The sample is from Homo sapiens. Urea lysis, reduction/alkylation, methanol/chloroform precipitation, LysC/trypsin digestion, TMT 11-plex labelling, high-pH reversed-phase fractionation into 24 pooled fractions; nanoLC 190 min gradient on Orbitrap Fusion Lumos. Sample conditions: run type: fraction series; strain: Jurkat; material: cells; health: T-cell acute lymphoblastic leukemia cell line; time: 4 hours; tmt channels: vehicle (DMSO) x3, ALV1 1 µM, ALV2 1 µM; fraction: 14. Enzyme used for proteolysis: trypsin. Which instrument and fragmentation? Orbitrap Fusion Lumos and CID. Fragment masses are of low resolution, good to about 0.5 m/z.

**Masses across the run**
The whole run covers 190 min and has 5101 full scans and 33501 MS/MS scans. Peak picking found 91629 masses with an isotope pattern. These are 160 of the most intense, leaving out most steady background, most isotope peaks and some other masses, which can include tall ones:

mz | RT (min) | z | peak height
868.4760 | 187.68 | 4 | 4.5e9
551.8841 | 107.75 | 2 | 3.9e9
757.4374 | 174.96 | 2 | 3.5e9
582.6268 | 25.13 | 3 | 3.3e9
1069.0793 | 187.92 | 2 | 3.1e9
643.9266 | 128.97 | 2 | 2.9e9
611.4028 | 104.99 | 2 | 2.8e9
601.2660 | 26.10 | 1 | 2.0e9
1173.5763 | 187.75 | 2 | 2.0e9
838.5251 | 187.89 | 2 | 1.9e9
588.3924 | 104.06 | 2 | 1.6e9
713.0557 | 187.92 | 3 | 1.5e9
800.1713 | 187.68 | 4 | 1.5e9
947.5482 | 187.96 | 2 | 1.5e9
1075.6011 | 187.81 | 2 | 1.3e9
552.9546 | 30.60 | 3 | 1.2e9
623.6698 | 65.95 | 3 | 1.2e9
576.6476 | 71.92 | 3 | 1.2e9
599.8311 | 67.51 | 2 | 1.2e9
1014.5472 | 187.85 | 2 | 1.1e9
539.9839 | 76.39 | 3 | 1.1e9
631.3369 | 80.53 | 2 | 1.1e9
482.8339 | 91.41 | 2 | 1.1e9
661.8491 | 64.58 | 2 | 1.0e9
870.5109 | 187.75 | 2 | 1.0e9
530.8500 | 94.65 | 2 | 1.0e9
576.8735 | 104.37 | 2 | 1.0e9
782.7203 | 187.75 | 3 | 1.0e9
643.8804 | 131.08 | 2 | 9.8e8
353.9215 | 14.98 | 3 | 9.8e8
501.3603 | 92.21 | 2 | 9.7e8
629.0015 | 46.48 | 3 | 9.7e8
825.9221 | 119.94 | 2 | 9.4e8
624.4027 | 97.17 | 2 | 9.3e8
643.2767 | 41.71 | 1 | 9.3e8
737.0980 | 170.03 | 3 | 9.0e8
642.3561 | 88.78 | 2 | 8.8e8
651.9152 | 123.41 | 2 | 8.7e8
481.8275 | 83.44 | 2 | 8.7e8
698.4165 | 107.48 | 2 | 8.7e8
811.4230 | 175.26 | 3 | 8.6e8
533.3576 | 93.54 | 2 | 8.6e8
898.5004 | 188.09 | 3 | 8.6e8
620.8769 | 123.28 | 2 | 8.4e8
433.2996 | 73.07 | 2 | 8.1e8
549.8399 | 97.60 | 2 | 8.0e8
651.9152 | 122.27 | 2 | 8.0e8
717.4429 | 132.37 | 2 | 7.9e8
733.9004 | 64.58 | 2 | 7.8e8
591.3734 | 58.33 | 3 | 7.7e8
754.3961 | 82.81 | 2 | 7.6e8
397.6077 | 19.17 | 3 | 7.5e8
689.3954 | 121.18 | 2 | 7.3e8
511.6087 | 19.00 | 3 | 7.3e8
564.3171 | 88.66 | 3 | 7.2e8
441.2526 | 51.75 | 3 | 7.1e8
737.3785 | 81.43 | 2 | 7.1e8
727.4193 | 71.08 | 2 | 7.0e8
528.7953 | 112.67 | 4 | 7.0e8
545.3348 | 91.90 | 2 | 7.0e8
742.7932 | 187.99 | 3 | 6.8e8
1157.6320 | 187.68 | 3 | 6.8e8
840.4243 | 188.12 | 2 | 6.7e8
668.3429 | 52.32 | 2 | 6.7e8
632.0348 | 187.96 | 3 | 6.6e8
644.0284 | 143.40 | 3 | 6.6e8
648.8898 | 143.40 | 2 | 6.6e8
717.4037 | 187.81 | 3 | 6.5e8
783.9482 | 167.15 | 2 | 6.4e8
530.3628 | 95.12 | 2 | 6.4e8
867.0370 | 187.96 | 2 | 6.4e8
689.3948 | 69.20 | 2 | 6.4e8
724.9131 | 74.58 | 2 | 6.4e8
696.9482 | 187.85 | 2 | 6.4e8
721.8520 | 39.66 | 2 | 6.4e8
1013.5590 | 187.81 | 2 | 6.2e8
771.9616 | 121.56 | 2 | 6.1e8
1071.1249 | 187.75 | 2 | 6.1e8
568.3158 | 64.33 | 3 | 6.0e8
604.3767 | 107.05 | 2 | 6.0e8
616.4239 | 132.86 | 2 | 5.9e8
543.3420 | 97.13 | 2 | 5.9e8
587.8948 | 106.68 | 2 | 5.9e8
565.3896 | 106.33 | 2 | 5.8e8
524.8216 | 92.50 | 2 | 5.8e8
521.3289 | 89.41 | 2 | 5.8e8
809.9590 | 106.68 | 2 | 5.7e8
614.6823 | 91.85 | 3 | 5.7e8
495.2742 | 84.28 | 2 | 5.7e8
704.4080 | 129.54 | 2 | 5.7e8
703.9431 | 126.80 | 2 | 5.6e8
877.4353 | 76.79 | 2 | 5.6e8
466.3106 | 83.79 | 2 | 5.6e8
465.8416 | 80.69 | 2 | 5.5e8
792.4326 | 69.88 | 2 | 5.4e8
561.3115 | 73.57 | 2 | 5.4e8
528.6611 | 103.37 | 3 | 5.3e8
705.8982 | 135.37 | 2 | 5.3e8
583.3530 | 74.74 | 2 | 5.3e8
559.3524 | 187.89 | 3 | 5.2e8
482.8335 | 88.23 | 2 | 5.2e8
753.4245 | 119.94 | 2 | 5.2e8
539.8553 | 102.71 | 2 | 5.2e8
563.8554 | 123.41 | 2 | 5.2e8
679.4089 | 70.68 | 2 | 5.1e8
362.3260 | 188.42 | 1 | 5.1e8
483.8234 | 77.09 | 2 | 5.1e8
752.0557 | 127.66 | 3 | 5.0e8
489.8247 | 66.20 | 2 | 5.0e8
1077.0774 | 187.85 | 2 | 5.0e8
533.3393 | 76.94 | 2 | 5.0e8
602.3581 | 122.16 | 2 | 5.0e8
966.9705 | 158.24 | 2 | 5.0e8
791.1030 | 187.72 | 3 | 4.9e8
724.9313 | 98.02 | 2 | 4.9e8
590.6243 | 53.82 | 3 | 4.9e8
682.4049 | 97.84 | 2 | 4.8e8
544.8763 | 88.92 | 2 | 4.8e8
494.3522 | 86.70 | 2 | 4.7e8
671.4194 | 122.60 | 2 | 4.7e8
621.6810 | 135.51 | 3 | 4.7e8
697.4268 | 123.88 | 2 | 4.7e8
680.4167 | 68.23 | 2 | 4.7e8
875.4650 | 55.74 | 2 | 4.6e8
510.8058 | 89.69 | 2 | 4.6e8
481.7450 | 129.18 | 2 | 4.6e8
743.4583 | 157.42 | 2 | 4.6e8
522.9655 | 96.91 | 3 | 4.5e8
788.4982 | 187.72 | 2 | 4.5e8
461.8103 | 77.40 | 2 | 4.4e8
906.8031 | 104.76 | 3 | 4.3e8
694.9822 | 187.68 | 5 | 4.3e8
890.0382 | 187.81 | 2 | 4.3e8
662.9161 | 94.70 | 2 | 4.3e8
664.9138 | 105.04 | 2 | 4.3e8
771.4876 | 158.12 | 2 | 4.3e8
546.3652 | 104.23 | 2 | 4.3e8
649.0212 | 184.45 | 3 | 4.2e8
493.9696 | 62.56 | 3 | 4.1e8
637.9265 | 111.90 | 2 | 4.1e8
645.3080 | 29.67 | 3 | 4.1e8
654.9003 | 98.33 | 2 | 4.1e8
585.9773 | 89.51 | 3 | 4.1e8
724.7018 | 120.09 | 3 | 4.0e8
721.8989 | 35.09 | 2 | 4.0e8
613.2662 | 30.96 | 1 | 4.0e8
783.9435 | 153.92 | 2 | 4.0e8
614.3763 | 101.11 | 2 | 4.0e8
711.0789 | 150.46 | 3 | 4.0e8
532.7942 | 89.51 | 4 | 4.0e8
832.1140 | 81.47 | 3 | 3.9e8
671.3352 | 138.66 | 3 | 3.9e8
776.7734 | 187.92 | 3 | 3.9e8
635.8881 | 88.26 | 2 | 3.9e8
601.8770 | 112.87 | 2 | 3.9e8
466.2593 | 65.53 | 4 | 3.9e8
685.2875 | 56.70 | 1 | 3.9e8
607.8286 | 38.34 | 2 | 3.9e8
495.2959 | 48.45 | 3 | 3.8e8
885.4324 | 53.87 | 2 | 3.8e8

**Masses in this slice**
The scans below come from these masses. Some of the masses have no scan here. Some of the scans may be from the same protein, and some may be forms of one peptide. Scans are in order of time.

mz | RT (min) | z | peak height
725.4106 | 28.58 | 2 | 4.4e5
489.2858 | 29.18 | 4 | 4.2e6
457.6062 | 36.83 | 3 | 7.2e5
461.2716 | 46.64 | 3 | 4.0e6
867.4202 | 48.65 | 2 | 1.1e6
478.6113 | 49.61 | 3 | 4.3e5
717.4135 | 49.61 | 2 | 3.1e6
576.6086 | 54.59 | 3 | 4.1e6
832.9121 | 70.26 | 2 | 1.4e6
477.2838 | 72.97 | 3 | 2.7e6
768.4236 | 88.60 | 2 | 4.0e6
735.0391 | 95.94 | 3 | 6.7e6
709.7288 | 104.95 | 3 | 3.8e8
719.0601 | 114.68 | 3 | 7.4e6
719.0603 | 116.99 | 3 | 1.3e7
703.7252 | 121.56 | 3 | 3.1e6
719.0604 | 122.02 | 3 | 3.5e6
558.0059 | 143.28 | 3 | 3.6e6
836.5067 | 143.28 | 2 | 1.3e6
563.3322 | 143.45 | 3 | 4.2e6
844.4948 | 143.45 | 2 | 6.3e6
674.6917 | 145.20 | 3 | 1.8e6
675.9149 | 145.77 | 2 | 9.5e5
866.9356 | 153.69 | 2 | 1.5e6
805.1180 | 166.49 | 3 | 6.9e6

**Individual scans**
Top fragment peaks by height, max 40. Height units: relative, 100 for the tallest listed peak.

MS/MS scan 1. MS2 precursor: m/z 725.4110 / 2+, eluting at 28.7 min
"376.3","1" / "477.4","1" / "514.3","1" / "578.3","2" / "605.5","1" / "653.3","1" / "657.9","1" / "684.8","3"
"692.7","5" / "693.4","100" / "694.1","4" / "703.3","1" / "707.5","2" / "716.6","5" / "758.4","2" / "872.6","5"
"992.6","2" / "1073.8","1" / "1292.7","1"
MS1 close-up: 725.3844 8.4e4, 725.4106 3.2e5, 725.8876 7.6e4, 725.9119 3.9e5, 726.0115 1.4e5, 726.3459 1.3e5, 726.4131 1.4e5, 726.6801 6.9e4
Annotated peaks:
- 477.4: y2+
- 605.5: y3+
- 872.6: y6+
- 578.3: b3+
- 758.4: y5-NH3+
- 716.6: parent-H2O++
Match: [+229.1629]-M[+15.9949]NSPGLQTK[+229.1629]
Probability correct: 90%
Not ruled out: none
Source protein: Citron Rho-interacting kinase (CIT, O14578)

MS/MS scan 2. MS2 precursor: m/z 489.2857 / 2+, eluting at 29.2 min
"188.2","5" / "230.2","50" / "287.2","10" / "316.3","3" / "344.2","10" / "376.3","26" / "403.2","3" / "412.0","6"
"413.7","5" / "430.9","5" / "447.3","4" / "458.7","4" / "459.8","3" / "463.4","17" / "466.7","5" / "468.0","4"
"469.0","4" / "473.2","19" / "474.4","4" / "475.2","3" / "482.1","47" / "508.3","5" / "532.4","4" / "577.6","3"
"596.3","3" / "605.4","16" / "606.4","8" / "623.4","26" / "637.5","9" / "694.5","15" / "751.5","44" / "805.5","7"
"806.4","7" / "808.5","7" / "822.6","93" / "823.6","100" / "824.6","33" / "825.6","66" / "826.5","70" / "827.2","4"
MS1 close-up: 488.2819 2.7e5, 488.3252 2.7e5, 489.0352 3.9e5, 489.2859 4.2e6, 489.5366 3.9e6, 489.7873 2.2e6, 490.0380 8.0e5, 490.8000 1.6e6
Annotated peaks: -
Match: no reliable match

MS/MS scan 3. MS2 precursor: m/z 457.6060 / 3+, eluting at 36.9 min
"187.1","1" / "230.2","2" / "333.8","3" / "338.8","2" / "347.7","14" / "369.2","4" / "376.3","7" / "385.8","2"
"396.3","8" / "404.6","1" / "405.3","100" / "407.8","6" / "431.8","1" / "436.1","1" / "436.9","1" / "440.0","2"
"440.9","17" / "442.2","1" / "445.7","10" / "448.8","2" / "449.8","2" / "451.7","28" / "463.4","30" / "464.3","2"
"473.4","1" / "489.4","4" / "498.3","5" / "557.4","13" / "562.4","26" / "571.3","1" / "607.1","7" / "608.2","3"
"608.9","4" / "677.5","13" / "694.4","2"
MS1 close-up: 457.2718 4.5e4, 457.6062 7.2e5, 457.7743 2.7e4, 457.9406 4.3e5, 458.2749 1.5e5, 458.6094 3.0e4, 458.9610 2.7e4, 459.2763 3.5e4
Annotated peaks:
- 376.3: y1+
- 463.4: y2+
- 562.4: y3+
- 677.5: y4+
- 407.8: y5++
- 557.4: b3+
- 694.4: b4+
- 347.7: b4++
- 405.3: b5++
- 498.3: b7++
- 396.3: b5-H2O++
- 445.7: b6-H2O++
- 489.4: b7-H2O++
- 451.7: parent-H2O+++
- 464.3: y2+ 13C
Match: [+229.1629]-VLDHDVSK[+229.1629]
Probability correct: 99%
Not ruled out: none
Source protein: Merlin (NF2, P35240)

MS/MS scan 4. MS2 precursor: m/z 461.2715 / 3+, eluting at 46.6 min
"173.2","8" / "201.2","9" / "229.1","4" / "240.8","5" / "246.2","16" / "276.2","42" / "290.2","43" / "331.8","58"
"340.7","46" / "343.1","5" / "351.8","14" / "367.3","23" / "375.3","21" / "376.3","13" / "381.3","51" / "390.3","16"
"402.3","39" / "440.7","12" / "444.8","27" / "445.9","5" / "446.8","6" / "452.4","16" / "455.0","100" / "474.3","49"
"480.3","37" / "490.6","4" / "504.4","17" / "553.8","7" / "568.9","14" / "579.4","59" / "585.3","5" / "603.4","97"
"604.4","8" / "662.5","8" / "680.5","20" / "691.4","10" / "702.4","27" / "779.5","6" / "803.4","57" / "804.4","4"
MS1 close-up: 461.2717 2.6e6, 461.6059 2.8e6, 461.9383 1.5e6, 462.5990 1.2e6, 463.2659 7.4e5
Annotated peaks:
- 246.2: y2+
- 375.3: y3+
- 474.3: y4+
- 603.4: y5+
- 702.4: y6+
- 351.8: y6++
- 803.4: y7+
- 402.3: y7++
- 367.3: b1+
- 480.3: b2+
- 240.8: b2++
- 579.4: b3+
- 290.2: b3++
- 680.5: b4+
- 340.7: b4++
- 779.5: b5+
- 390.3: b5++
- 455.0: b6++
- 504.4: b7++
- 568.9: b8++
- 229.1: y2-NH3+
- 585.3: y5-H2O+
- 662.5: b4-H2O+
- 381.3: b5-H2O++
- 804.4: y7+ 13C
Match: [+229.1629]-HLVTVEVEAR
Probability correct: 99%
Not ruled out: none
Source protein: Ribosome-releasing factor 2, mitochondrial (GFM2, Q969S9)

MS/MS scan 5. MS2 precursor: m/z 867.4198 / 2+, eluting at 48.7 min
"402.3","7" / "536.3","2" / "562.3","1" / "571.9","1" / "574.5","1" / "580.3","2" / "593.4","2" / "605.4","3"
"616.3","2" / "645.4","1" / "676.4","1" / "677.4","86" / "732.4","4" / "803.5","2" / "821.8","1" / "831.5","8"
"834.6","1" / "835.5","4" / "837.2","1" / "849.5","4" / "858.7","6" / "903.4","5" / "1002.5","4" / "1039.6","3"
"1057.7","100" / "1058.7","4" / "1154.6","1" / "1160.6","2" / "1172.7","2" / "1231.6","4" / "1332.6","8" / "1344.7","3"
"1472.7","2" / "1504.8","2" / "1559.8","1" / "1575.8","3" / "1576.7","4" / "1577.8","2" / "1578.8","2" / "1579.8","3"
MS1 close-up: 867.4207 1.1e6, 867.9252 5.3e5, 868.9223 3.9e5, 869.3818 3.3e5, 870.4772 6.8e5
Annotated peaks:
- 645.4: y6+
- 732.4: y7+
- 831.5: y8+
- 1057.7: y10+
- 1332.6: y12+
- 402.3: b2+
- 562.3: b3+
- 677.4: b4+
- 903.4: b6+
- 1002.5: b7+
- 1160.6: b9+
- 1231.6: b10+
- 1344.7: b11+
- 1559.8: b13+
- 1039.6: y10-H2O+
- 858.7: parent-H2O++
- 1058.7: y10+ 13C
Match: [+229.1629]-GDC[+57.0215]DPEVSAALQSR
Probability correct: 99%
Not ruled out: none
Source protein: Fanconi anemia group A protein (FANCA, O15360)

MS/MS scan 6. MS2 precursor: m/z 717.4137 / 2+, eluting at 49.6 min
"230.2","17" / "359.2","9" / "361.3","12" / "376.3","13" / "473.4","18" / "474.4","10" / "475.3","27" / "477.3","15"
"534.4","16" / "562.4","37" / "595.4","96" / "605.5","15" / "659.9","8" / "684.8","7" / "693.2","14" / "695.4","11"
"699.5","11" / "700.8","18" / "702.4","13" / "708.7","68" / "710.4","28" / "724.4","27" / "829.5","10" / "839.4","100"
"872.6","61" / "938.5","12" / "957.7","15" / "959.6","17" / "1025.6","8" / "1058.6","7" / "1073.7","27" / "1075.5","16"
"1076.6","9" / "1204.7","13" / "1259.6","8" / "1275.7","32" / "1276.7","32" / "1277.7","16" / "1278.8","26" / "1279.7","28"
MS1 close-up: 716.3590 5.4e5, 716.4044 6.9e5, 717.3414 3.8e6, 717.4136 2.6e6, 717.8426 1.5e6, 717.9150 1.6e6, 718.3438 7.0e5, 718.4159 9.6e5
Against scan 1, the neutral mass is about 15.99 Da lighter. The peaks in common include scan 1's y2+, y3+ and y6+. Shifted by that mass: scan 1's b3+ to 562.4.
Annotated peaks:
- 376.3: y1+
- 477.3: y2+
- 605.5: y3+
- 872.6: y6+
- 959.6: y7+
- 1073.7: y8+
- 361.3: b1+
- 475.3: b2+
- 562.4: b3+
- 829.5: b6+
- 957.7: b7+
- 1058.6: b8+
- 699.5: b5-NH3+
- 534.4: a3+
- 708.7: parent-H2O++
Match: [+229.1629]-MNSPGLQTK[+229.1629]
Probability correct: 99%
Not ruled out: none
Source protein: Citron Rho-interacting kinase (CIT, O14578)

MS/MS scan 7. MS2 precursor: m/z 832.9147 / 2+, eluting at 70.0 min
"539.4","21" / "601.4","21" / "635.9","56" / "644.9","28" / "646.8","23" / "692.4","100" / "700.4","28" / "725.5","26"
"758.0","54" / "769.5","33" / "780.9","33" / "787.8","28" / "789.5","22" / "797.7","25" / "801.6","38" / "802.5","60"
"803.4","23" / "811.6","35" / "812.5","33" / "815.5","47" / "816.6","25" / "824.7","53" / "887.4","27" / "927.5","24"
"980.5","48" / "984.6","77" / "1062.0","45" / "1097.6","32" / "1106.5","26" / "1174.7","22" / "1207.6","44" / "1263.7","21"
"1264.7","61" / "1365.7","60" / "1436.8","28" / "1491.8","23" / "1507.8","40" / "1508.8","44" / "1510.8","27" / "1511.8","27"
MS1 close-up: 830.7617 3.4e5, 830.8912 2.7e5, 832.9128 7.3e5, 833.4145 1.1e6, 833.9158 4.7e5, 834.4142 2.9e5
Annotated peaks:
- 802.5: y7+
- 1263.7: y11+
- 803.4: y7+ 13C
Match: [+229.1629]-ATGPC[+57.0215]FGGQWAQR
Probability correct: 60%
Not ruled out: none
Source protein: Phosphatidylinositol-3,5-bisphosphate 3-phosphatase MTMR4 (MTMR4, Q9NYA4), if the peptide is right

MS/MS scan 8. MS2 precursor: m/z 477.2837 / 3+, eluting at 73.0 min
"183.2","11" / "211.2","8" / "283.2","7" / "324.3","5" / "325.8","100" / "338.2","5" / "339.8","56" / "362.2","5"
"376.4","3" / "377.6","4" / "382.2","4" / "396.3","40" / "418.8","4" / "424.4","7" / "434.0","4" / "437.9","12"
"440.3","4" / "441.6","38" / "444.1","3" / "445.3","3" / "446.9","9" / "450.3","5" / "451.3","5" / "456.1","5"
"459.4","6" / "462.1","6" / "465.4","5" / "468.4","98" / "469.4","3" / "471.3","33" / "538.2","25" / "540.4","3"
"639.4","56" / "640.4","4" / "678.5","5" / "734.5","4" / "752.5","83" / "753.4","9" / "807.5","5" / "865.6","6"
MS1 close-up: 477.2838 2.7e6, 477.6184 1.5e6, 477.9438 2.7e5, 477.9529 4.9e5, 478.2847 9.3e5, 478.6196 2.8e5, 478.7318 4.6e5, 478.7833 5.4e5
Annotated peaks:
- 338.2: y2+
- 639.4: y5+
- 752.5: y6+
- 865.6: y7+
- 468.4: b2+
- 678.5: b4+
- 339.8: b4++
- 396.3: b5++
- 446.9: b6++
- 734.5: y6-H2O+
- 450.3: b2-H2O+
- 437.9: b6-H2O++
- 440.3: a2+
- 538.2: y4+ or b8-H2O++
- 471.3: parent-H2O+++
- 469.4: b2+ 13C
- 640.4: y5+ 13C
- 753.4: y6+ 13C
Match: [+229.1629]-THPLLTSLYR
Probability correct: 99%
Not ruled out: none
Source protein: Fanconi anemia group A protein (FANCA, O15360)

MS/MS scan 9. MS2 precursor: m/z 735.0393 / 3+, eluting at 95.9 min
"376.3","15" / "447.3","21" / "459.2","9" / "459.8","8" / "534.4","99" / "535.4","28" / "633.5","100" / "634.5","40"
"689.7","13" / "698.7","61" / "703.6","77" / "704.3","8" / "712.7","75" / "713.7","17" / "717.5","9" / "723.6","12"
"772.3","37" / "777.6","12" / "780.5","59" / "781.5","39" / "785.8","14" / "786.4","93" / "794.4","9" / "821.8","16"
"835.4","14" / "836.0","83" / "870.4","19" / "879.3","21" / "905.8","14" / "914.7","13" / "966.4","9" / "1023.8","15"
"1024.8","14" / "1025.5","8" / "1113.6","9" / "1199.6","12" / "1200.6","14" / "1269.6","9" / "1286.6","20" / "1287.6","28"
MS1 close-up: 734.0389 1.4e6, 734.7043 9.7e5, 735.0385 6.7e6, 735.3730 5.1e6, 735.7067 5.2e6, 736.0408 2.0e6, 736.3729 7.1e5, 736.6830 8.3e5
Annotated peaks:
- 376.3: y1+
- 447.3: y2+
- 534.4: y3+
- 633.5: y4+
- 780.5: y5+
- 794.4: b4+
- 1199.6: b8+
- 1286.6: b9+
- 712.7: b10++
- 785.8: b11++
- 835.4: b12++
- 879.3: b13++
- 914.7: b14++
- 1269.6: b9-NH3+
- 703.6: b10-H2O++
- 535.4: y3+ 13C
- 634.5: y4+ 13C
- 781.5: y5+ 13C
Match: [+229.1629]-FC[+57.0215]QENGFSSHFVSAK[+229.1629]
Probability correct: 99%
Not ruled out: none
Source protein: Ras-related protein Rab-28 (RAB28, P51157)

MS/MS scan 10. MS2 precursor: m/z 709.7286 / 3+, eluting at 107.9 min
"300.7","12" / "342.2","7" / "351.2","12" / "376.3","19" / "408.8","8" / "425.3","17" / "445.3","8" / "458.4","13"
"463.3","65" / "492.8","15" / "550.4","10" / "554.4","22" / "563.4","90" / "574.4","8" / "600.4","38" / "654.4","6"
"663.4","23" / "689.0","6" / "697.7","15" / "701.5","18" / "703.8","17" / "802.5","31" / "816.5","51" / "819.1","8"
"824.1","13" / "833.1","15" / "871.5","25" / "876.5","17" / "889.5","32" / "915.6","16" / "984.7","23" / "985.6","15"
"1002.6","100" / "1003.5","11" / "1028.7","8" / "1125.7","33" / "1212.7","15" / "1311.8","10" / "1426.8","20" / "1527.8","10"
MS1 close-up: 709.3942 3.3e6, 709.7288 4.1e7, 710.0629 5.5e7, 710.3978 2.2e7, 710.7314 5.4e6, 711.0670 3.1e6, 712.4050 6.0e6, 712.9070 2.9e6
Annotated peaks:
- 376.3: y1+
- 463.3: y2+
- 600.4: y3+
- 300.7: y3++
- 701.5: y4+
- 351.2: y4++
- 816.5: y5+
- 408.8: y5++
- 915.6: y6+
- 458.4: y6++
- 1028.7: y7+
- 1125.7: y8+
- 563.4: y8++
- 663.4: y10++
- 574.4: b3+
- 802.5: b5+
- 889.5: b6+
- 1002.6: b7+
- 550.4: b8++
- 1212.7: b9+
- 1311.8: b10+
- 1426.8: b11+
- 1527.8: b12+
- 833.1: b13++
- 876.5: b14++
- 342.2: y4-H2O++
- 554.4: y8-H2O++
- 654.4: y10-H2O++
- 871.5: b6-H2O+
- 984.7: b7-H2O+
- 492.8: b7-H2O++
- 824.1: b13-H2O++
- 445.3: y2-H2O+ or b6++
- 703.8: parent-H2O+++
- 985.6: b7-H2O+ 13C
- 1003.5: b7+ 13C
Match: [+229.1629]-ETNLDSLPLVDTHSK[+229.1629]
Probability correct: 99%
Not ruled out: none
Source protein: Vimentin (VIM, P08670)

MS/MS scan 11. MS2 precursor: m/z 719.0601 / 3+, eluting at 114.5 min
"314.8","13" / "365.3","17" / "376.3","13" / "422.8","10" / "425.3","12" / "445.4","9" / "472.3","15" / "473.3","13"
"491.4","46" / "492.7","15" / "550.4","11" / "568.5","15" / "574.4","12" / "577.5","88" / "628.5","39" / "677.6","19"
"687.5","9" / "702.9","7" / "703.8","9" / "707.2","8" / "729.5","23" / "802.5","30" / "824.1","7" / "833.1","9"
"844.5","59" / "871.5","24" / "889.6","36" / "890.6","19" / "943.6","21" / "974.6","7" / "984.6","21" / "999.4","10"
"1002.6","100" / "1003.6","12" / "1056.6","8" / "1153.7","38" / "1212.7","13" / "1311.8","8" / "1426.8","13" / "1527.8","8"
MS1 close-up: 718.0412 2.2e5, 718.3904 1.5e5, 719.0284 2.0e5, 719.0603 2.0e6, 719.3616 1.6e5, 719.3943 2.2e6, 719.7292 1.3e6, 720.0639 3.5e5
Against scan 10, the neutral mass is about 27.99 Da heavier. Shared peaks include that scan's b7+, b8++, b9+, b10+, b11+, b12+, b13++ and y1+. Moved by the same mass, divided by the ion's charge: that scan's y2+ to 491.4, y3+ to 628.5, y3++ to 314.8, y4+ to 729.5, y4++ to 365.3.
Annotated peaks:
- 376.3: y1+
- 491.4: y2+
- 628.5: y3+
- 314.8: y3++
- 729.5: y4+
- 365.3: y4++
- 844.5: y5+
- 422.8: y5++
- 943.6: y6+
- 472.3: y6++
- 1056.6: y7+
- 1153.7: y8+
- 577.5: y8++
- 677.6: y10++
- 574.4: b3+
- 687.5: b4+
- 802.5: b5+
- 889.6: b6+
- 445.4: b6++
- 1002.6: b7+
- 550.4: b8++
- 1212.7: b9+
- 1311.8: b10+
- 1426.8: b11+
- 1527.8: b12+
- 833.1: b13++
- 568.5: y8-H2O++
- 871.5: b6-H2O+
- 984.6: b7-H2O+
- 824.1: b13-H2O++
- 974.6: a7+
- 1003.6: b7+ 13C
Match: [+229.1629]-ETNLDSLPLVDTHS[+27.9949]K[+229.1629]
Probability correct: 90%
Not ruled out: none
Source protein: Vimentin (VIM, P08670)

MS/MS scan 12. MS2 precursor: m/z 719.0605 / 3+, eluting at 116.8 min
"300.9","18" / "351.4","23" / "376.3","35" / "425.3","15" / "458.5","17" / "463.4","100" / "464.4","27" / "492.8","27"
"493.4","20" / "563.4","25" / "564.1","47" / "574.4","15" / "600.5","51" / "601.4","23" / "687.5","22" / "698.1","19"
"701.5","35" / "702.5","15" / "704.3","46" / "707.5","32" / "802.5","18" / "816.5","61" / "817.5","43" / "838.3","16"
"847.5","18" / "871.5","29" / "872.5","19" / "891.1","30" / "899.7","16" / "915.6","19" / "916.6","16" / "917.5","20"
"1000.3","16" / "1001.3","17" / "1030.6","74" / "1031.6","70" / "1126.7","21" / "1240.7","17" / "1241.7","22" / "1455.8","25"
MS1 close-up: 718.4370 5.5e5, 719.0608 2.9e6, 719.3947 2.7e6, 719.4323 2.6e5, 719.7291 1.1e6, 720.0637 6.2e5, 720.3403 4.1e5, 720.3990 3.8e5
Same precursor as scan 11, but 2 min later. A modification may sit on another residue here, which would move the fragments between the two sites. Recurring here: scan 11's b3+, b4+, b5+ and y1+.
Annotated peaks:
- 376.3: y1+
- 463.4: y2+
- 600.5: y3+
- 300.9: y3++
- 701.5: y4+
- 351.4: y4++
- 816.5: y5+
- 915.6: y6+
- 458.5: y6++
- 563.4: y8++
- 574.4: b3+
- 687.5: b4+
- 802.5: b5+
- 917.5: b6+
- 1030.6: b7+
- 1240.7: b9+
- 464.4: y2+ 13C
- 601.4: y3+ 13C
- 702.5: y4+ 13C
Match: [+229.1629]-ETNLDS[+27.9949]LPLVDTHSK[+229.1629]
Probability correct: 90%
Not ruled out: none
Source protein: Vimentin (VIM, P08670)

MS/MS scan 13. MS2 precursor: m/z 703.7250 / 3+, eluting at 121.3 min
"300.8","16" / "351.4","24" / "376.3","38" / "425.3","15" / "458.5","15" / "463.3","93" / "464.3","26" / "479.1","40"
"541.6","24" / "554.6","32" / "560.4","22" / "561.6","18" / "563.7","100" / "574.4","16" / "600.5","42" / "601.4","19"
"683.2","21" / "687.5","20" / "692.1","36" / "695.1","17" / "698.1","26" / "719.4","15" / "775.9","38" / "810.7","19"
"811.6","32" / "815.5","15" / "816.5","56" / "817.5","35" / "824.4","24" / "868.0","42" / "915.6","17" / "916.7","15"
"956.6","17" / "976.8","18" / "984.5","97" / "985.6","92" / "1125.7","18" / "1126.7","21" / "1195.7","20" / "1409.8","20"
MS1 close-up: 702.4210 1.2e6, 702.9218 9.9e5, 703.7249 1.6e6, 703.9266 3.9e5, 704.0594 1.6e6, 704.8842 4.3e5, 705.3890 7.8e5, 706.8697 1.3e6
Against scan 10, this peptide measures about 18.01 Da lighter. The peaks in common include that scan's y3+, y3++, y4++, y5+, y6+, y6++, y8+ and y8++. Shifted by that mass, divided by the ion's charge: that scan's b7+ to 984.5, b8++ to 541.6, b13++ to 824.4.
Annotated peaks:
- 376.3: y1+
- 463.3: y2+
- 600.5: y3+
- 300.8: y3++
- 351.4: y4++
- 816.5: y5+
- 915.6: y6+
- 458.5: y6++
- 1125.7: y8+
- 563.7: y8++
- 574.4: b3+
- 687.5: b4+
- 984.5: b7+
- 541.6: b8++
- 824.4: b13++
- 698.1: parent-H2O+++
- 464.3: y2+ 13C
- 601.4: y3+ 13C
- 817.5: y5+ 13C
Match: [+229.1629]-ETNLD[-18.0106]SLPLVDTHSK[+229.1629]
Probability correct: 50%
Not ruled out: [+229.1629]-ETNLDS[-18.0106]LPLVDTHSK[+229.1629] - 35%
Localization is not certain.
Source protein: Vimentin (VIM, P08670)

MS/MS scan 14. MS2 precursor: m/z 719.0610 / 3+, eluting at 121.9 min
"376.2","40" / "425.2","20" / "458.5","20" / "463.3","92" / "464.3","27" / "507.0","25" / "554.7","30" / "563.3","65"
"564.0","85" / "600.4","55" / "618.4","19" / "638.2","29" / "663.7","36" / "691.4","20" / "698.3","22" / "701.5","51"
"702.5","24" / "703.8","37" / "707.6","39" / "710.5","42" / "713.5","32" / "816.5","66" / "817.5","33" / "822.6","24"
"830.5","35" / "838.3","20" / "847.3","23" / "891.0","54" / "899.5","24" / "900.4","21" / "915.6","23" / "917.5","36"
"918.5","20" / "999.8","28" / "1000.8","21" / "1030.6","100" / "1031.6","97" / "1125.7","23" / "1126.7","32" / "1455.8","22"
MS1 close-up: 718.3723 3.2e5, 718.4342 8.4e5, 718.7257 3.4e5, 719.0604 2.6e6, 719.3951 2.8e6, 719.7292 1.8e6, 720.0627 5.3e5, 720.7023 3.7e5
Same precursor as scan 12, but 5 min later. A modification may sit on another residue here, which would move the fragments between the two sites. Recurring here: scan 12's b7+, y2+, y3+, y4+, y5+, y6+, y6++ and y8++.
Annotated peaks:
- 463.3: y2+
- 600.4: y3+
- 701.5: y4+
- 816.5: y5+
- 915.6: y6+
- 458.5: y6++
- 1125.7: y8+
- 563.3: y8++
- 663.7: y10++
- 830.5: b5+
- 917.5: b6+
- 1030.6: b7+
- 847.3: b13++
- 507.0: b7-H2O++
- 376.2: y1+ or y8+++
- 838.3: b13-H2O++ or b13-NH3++
- 464.3: y2+ 13C
- 702.5: y4+ 13C
- 817.5: y5+ 13C
- 918.5: b6+ 13C
Match: [+229.1629]-ET[+27.9949]NLDSLPLVDTHSK[+229.1629]
Probability correct: 80%
Not ruled out: none
Source protein: Vimentin (VIM, P08670), if the peptide is right

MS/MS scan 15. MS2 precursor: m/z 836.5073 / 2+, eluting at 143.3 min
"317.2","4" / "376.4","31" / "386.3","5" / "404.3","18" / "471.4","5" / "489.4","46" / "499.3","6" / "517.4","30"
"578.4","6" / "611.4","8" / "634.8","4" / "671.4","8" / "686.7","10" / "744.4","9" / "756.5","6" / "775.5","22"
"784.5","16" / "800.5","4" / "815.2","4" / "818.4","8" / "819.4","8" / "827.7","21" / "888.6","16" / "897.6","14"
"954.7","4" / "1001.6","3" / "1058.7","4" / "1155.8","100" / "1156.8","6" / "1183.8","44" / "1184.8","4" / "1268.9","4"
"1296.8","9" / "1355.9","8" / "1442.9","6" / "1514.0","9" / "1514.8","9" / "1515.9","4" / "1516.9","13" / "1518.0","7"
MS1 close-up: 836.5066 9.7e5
Annotated peaks:
- 376.4: y1+
- 775.5: y5+
- 888.6: y6+
- 1001.6: y7+
- 1058.7: y8+
- 1155.8: y9+
- 578.4: y9++
- 1268.9: y10+
- 1355.9: y11+
- 317.2: b1+
- 404.3: b2+
- 517.4: b3+
- 671.4: b5+
- 784.5: b6+
- 897.6: b7+
- 954.7: b8+
- 1183.8: b10+
- 1296.8: b11+
- 471.4: y2-H2O+
- 386.3: b2-H2O+
- 499.3: b3-H2O+
- 756.5: a6+
- 489.4: y2+ or a3+
- 827.7: parent-H2O++
- 1156.8: y9+ 13C
- 1184.8: b10+ 13C
Match: [+229.1629]-SSLPGLIGNDIK[+229.1629]
Probability correct: 99%
Not ruled out: none
Source protein: Ribosome-releasing factor 2, mitochondrial (GFM2, Q969S9)

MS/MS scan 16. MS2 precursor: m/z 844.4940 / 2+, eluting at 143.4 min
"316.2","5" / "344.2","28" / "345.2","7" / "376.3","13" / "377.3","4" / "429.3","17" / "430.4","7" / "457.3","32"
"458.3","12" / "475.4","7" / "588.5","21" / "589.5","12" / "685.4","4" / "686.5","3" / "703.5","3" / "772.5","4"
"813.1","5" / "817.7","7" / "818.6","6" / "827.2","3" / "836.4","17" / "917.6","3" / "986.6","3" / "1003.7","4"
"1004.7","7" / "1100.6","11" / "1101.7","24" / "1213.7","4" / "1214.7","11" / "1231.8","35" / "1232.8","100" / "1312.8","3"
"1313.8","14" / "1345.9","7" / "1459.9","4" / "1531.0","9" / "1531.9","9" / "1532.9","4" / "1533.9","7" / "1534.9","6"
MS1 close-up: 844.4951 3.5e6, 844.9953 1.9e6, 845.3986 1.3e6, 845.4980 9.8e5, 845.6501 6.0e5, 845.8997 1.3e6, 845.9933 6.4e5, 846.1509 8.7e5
Annotated peaks:
- 376.3: y1+
- 475.4: y2+
- 588.5: y3+
- 703.5: y4+
- 817.7: y5+
- 1003.7: y7+
- 1231.8: y9+
- 344.2: b1+
- 457.3: b2+
- 685.4: b4+
- 772.5: b5+
- 1100.6: b8+
- 1312.8: b10+
- 986.6: y7-NH3+
- 1214.7: y9-NH3+
- 316.2: a1+
- 429.3: a2+
- 836.4: parent-NH3++
- 377.3: y1+ 13C
Match: [+229.1629]-NIPMSVNDIVK[+229.1629]
Probability correct: 99%
Not ruled out: none
Source protein: DnaJ homolog subfamily B member 4 (DNAJB4, Q9UDY4)

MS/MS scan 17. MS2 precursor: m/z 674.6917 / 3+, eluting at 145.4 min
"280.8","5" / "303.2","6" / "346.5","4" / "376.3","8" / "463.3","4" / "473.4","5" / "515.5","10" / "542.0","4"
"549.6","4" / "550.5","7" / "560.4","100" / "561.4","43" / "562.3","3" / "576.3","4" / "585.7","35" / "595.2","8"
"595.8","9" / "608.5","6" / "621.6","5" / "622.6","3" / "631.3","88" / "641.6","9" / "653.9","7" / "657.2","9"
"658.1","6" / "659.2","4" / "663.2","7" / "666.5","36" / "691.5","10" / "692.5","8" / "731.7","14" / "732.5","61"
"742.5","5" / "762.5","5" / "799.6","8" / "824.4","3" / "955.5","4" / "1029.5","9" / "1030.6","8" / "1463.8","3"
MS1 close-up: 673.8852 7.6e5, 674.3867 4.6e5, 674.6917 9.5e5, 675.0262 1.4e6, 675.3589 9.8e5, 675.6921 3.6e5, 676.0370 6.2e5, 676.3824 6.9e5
Annotated peaks:
- 376.3: y1+
- 463.3: y2+
- 560.4: y3+
- 280.8: y3++
- 691.5: y4+
- 346.5: y4++
- 762.5: y5+
- 1029.5: b7+
- 515.5: b7++
- 631.3: b9++
- 666.5: b10++
- 731.7: b11++
- 657.2: b10-H2O++
- 561.4: y3+ 13C
Match: [+229.1629]-IENGLC[+57.0215]IC[+57.0215]AAMPSK[+229.1629]
Probability correct: 90%
Not ruled out: none
Source protein: Citron Rho-interacting kinase (CIT, O14578)

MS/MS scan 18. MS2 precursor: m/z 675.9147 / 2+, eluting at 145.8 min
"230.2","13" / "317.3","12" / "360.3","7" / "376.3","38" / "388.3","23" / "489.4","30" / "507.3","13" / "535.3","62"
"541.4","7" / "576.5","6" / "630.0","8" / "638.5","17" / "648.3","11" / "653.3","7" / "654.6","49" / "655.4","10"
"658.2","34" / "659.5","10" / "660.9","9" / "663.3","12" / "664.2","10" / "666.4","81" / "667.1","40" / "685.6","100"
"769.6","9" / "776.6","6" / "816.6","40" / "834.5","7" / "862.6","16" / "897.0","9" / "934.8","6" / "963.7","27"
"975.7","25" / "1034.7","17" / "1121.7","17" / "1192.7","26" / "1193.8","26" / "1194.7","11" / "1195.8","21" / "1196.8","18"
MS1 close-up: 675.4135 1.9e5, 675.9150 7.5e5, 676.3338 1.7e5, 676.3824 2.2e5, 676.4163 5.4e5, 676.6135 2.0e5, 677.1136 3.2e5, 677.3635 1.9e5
Annotated peaks:
- 376.3: y1+
- 489.4: y2+
- 685.6: y4+
- 816.6: y5+
- 963.7: y6+
- 1034.7: y7+
- 317.3: b1+
- 388.3: b2+
- 535.3: b3+
- 666.4: b4+
- 862.6: b6+
- 975.7: b7+
- 360.3: a2+
- 507.3: a3+
- 638.5: a4+
- 834.5: a6+
- 667.1: parent-H2O++
Match: [+229.1629]-SAFMPVLK[+229.1629]
Probability correct: 99%
Not ruled out: none
Source protein: Protein transport protein Sec31A (SEC31A, O94979)

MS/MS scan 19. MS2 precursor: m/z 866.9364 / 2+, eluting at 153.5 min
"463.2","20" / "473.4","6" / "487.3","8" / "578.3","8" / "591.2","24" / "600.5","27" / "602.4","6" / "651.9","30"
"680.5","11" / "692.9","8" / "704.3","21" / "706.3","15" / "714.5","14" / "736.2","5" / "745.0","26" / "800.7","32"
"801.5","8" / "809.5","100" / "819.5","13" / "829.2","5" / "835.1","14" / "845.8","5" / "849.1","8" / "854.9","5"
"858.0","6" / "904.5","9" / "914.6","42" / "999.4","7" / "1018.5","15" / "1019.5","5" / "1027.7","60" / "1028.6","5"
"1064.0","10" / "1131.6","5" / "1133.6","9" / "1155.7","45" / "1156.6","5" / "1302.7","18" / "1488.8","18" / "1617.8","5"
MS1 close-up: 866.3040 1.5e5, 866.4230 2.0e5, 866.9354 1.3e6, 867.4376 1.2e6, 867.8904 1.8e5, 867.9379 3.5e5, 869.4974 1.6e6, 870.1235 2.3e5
Annotated peaks:
- 578.3: y5+
- 706.3: y6+
- 819.5: y7+
- 1133.6: y10+
- 487.3: b3+
- 600.5: b4+
- 714.5: b5+
- 914.6: b7+
- 1027.7: b8+
- 1155.7: b9+
- 1302.7: b10+
- 1488.8: b12+
- 1617.8: b13+
- 858.0: parent-H2O++
- 1028.6: b8+ 13C
- 1156.6: b9+ 13C
Match: [+229.1629]-DAAINSLLQM[+15.9949]GEEP
Probability correct: 99%
Not ruled out: none
Source protein: Toll-interacting protein (TOLLIP, Q9H0E2)

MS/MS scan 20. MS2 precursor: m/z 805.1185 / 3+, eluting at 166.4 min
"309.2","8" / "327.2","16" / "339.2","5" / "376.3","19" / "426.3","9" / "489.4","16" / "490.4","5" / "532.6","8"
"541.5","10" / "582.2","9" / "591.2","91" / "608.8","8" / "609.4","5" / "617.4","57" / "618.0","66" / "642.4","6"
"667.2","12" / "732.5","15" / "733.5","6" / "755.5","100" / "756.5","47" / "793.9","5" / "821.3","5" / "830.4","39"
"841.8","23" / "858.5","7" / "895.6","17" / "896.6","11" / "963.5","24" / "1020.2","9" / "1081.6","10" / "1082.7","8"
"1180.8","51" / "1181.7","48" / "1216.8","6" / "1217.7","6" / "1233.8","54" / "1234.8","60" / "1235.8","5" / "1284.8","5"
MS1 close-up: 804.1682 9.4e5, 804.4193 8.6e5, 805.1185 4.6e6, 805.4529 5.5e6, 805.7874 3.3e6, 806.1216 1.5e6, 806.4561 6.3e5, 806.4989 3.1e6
Annotated peaks:
- 376.3: y1+
- 489.4: y2+
- 732.5: y4+
- 895.6: y5+
- 1233.8: y8+
- 617.4: y8++
- 667.2: y9++
- 830.4: y12++
- 642.4: b4+
- 755.5: b5+
- 1081.6: b8+
- 541.5: b8++
- 1180.8: b9+
- 591.2: b9++
- 841.8: b13++
- 963.5: b15++
- 1216.8: y8-NH3+
- 532.6: b8-H2O++
- 582.2: b9-H2O++
- 490.4: y2+ 13C
- 733.5: y4+ 13C
- 756.5: b5+ 13C
- 896.6: y5+ 13C
- 1082.7: b8+ 13C
- 1181.7: b9+ 13C
- 1217.7: y8-NH3+ 13C
Match: [+229.1629]-EDPALPTQVPLQYNELK[+229.1629]
Probability correct: 99%
Not ruled out: none
Source protein: Citron Rho-interacting kinase (CIT, O14578)

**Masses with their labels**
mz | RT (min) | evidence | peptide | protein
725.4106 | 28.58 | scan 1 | [+229.1629]-M[+15.9949]NSPGLQTK[+229.1629] | CIT
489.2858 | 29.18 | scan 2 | unknown | -
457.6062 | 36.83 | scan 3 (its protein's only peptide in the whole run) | [+229.1629]-VLDHDVSK[+229.1629] | NF2 (rests on one peptide)
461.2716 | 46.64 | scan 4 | [+229.1629]-HLVTVEVEAR | GFM2
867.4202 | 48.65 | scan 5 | [+229.1629]-GDC[+57.0215]DPEVSAALQSR | FANCA
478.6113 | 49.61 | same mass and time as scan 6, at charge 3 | [+229.1629]-MNSPGLQTK[+229.1629] | CIT
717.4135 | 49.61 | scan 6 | [+229.1629]-MNSPGLQTK[+229.1629] | CIT
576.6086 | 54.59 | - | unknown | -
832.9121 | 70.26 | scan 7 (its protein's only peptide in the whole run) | [+229.1629]-ATGPC[+57.0215]FGGQWAQR (uncertain) | MTMR4, if the peptide is right (rests on one peptide)
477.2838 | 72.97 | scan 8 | [+229.1629]-THPLLTSLYR | FANCA
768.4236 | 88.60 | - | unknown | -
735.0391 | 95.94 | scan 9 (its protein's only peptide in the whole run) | [+229.1629]-FC[+57.0215]QENGFSSHFVSAK[+229.1629] | RAB28 (rests on one peptide)
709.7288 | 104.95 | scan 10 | [+229.1629]-ETNLDSLPLVDTHSK[+229.1629] | VIM
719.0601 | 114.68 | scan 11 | [+229.1629]-ETNLDSLPLVDTHS[+27.9949]K[+229.1629] | VIM
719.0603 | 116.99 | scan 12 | [+229.1629]-ETNLDS[+27.9949]LPLVDTHSK[+229.1629] | VIM
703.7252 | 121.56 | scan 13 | [+229.1629]-ETNLD[-18.0106]SLPLVDTHSK[+229.1629] (site uncertain) | VIM
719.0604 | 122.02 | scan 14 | [+229.1629]-ET[+27.9949]NLDSLPLVDTHSK[+229.1629] (uncertain) | VIM, if the peptide is right
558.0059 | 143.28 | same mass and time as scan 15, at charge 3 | [+229.1629]-SSLPGLIGNDIK[+229.1629] | GFM2
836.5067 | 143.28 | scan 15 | [+229.1629]-SSLPGLIGNDIK[+229.1629] | GFM2
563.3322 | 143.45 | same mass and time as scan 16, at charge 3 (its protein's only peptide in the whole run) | [+229.1629]-NIPMSVNDIVK[+229.1629] | DNAJB4 (rests on one peptide)
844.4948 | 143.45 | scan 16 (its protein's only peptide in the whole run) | [+229.1629]-NIPMSVNDIVK[+229.1629] | DNAJB4 (rests on one peptide)
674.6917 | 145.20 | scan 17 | [+229.1629]-IENGLC[+57.0215]IC[+57.0215]AAMPSK[+229.1629] | CIT
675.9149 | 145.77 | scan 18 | [+229.1629]-SAFMPVLK[+229.1629] | SEC31A
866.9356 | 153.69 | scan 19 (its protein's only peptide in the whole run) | [+229.1629]-DAAINSLLQM[+15.9949]GEEP | TOLLIP (rests on one peptide)
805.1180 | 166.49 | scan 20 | [+229.1629]-EDPALPTQVPLQYNELK[+229.1629] | CIT

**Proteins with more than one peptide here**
- Scans 1, 6, 17 and 20: 3 peptides of Citron Rho-interacting kinase (CIT, O14578). These scans cover residues 1246-1262, 1430-1438 and 1696-1709 of its 2027 residues.
- Scans 4 and 15: 2 peptides of Ribosome-releasing factor 2, mitochondrial (GFM2, Q969S9). These scans cover residues 46-57 and 587-596 of its 779 residues.
- Scans 5 and 8: 2 peptides of Fanconi anemia group A protein (FANCA, O15360). These scans cover residues 351-360 and 1426-1439 of its 1455 residues.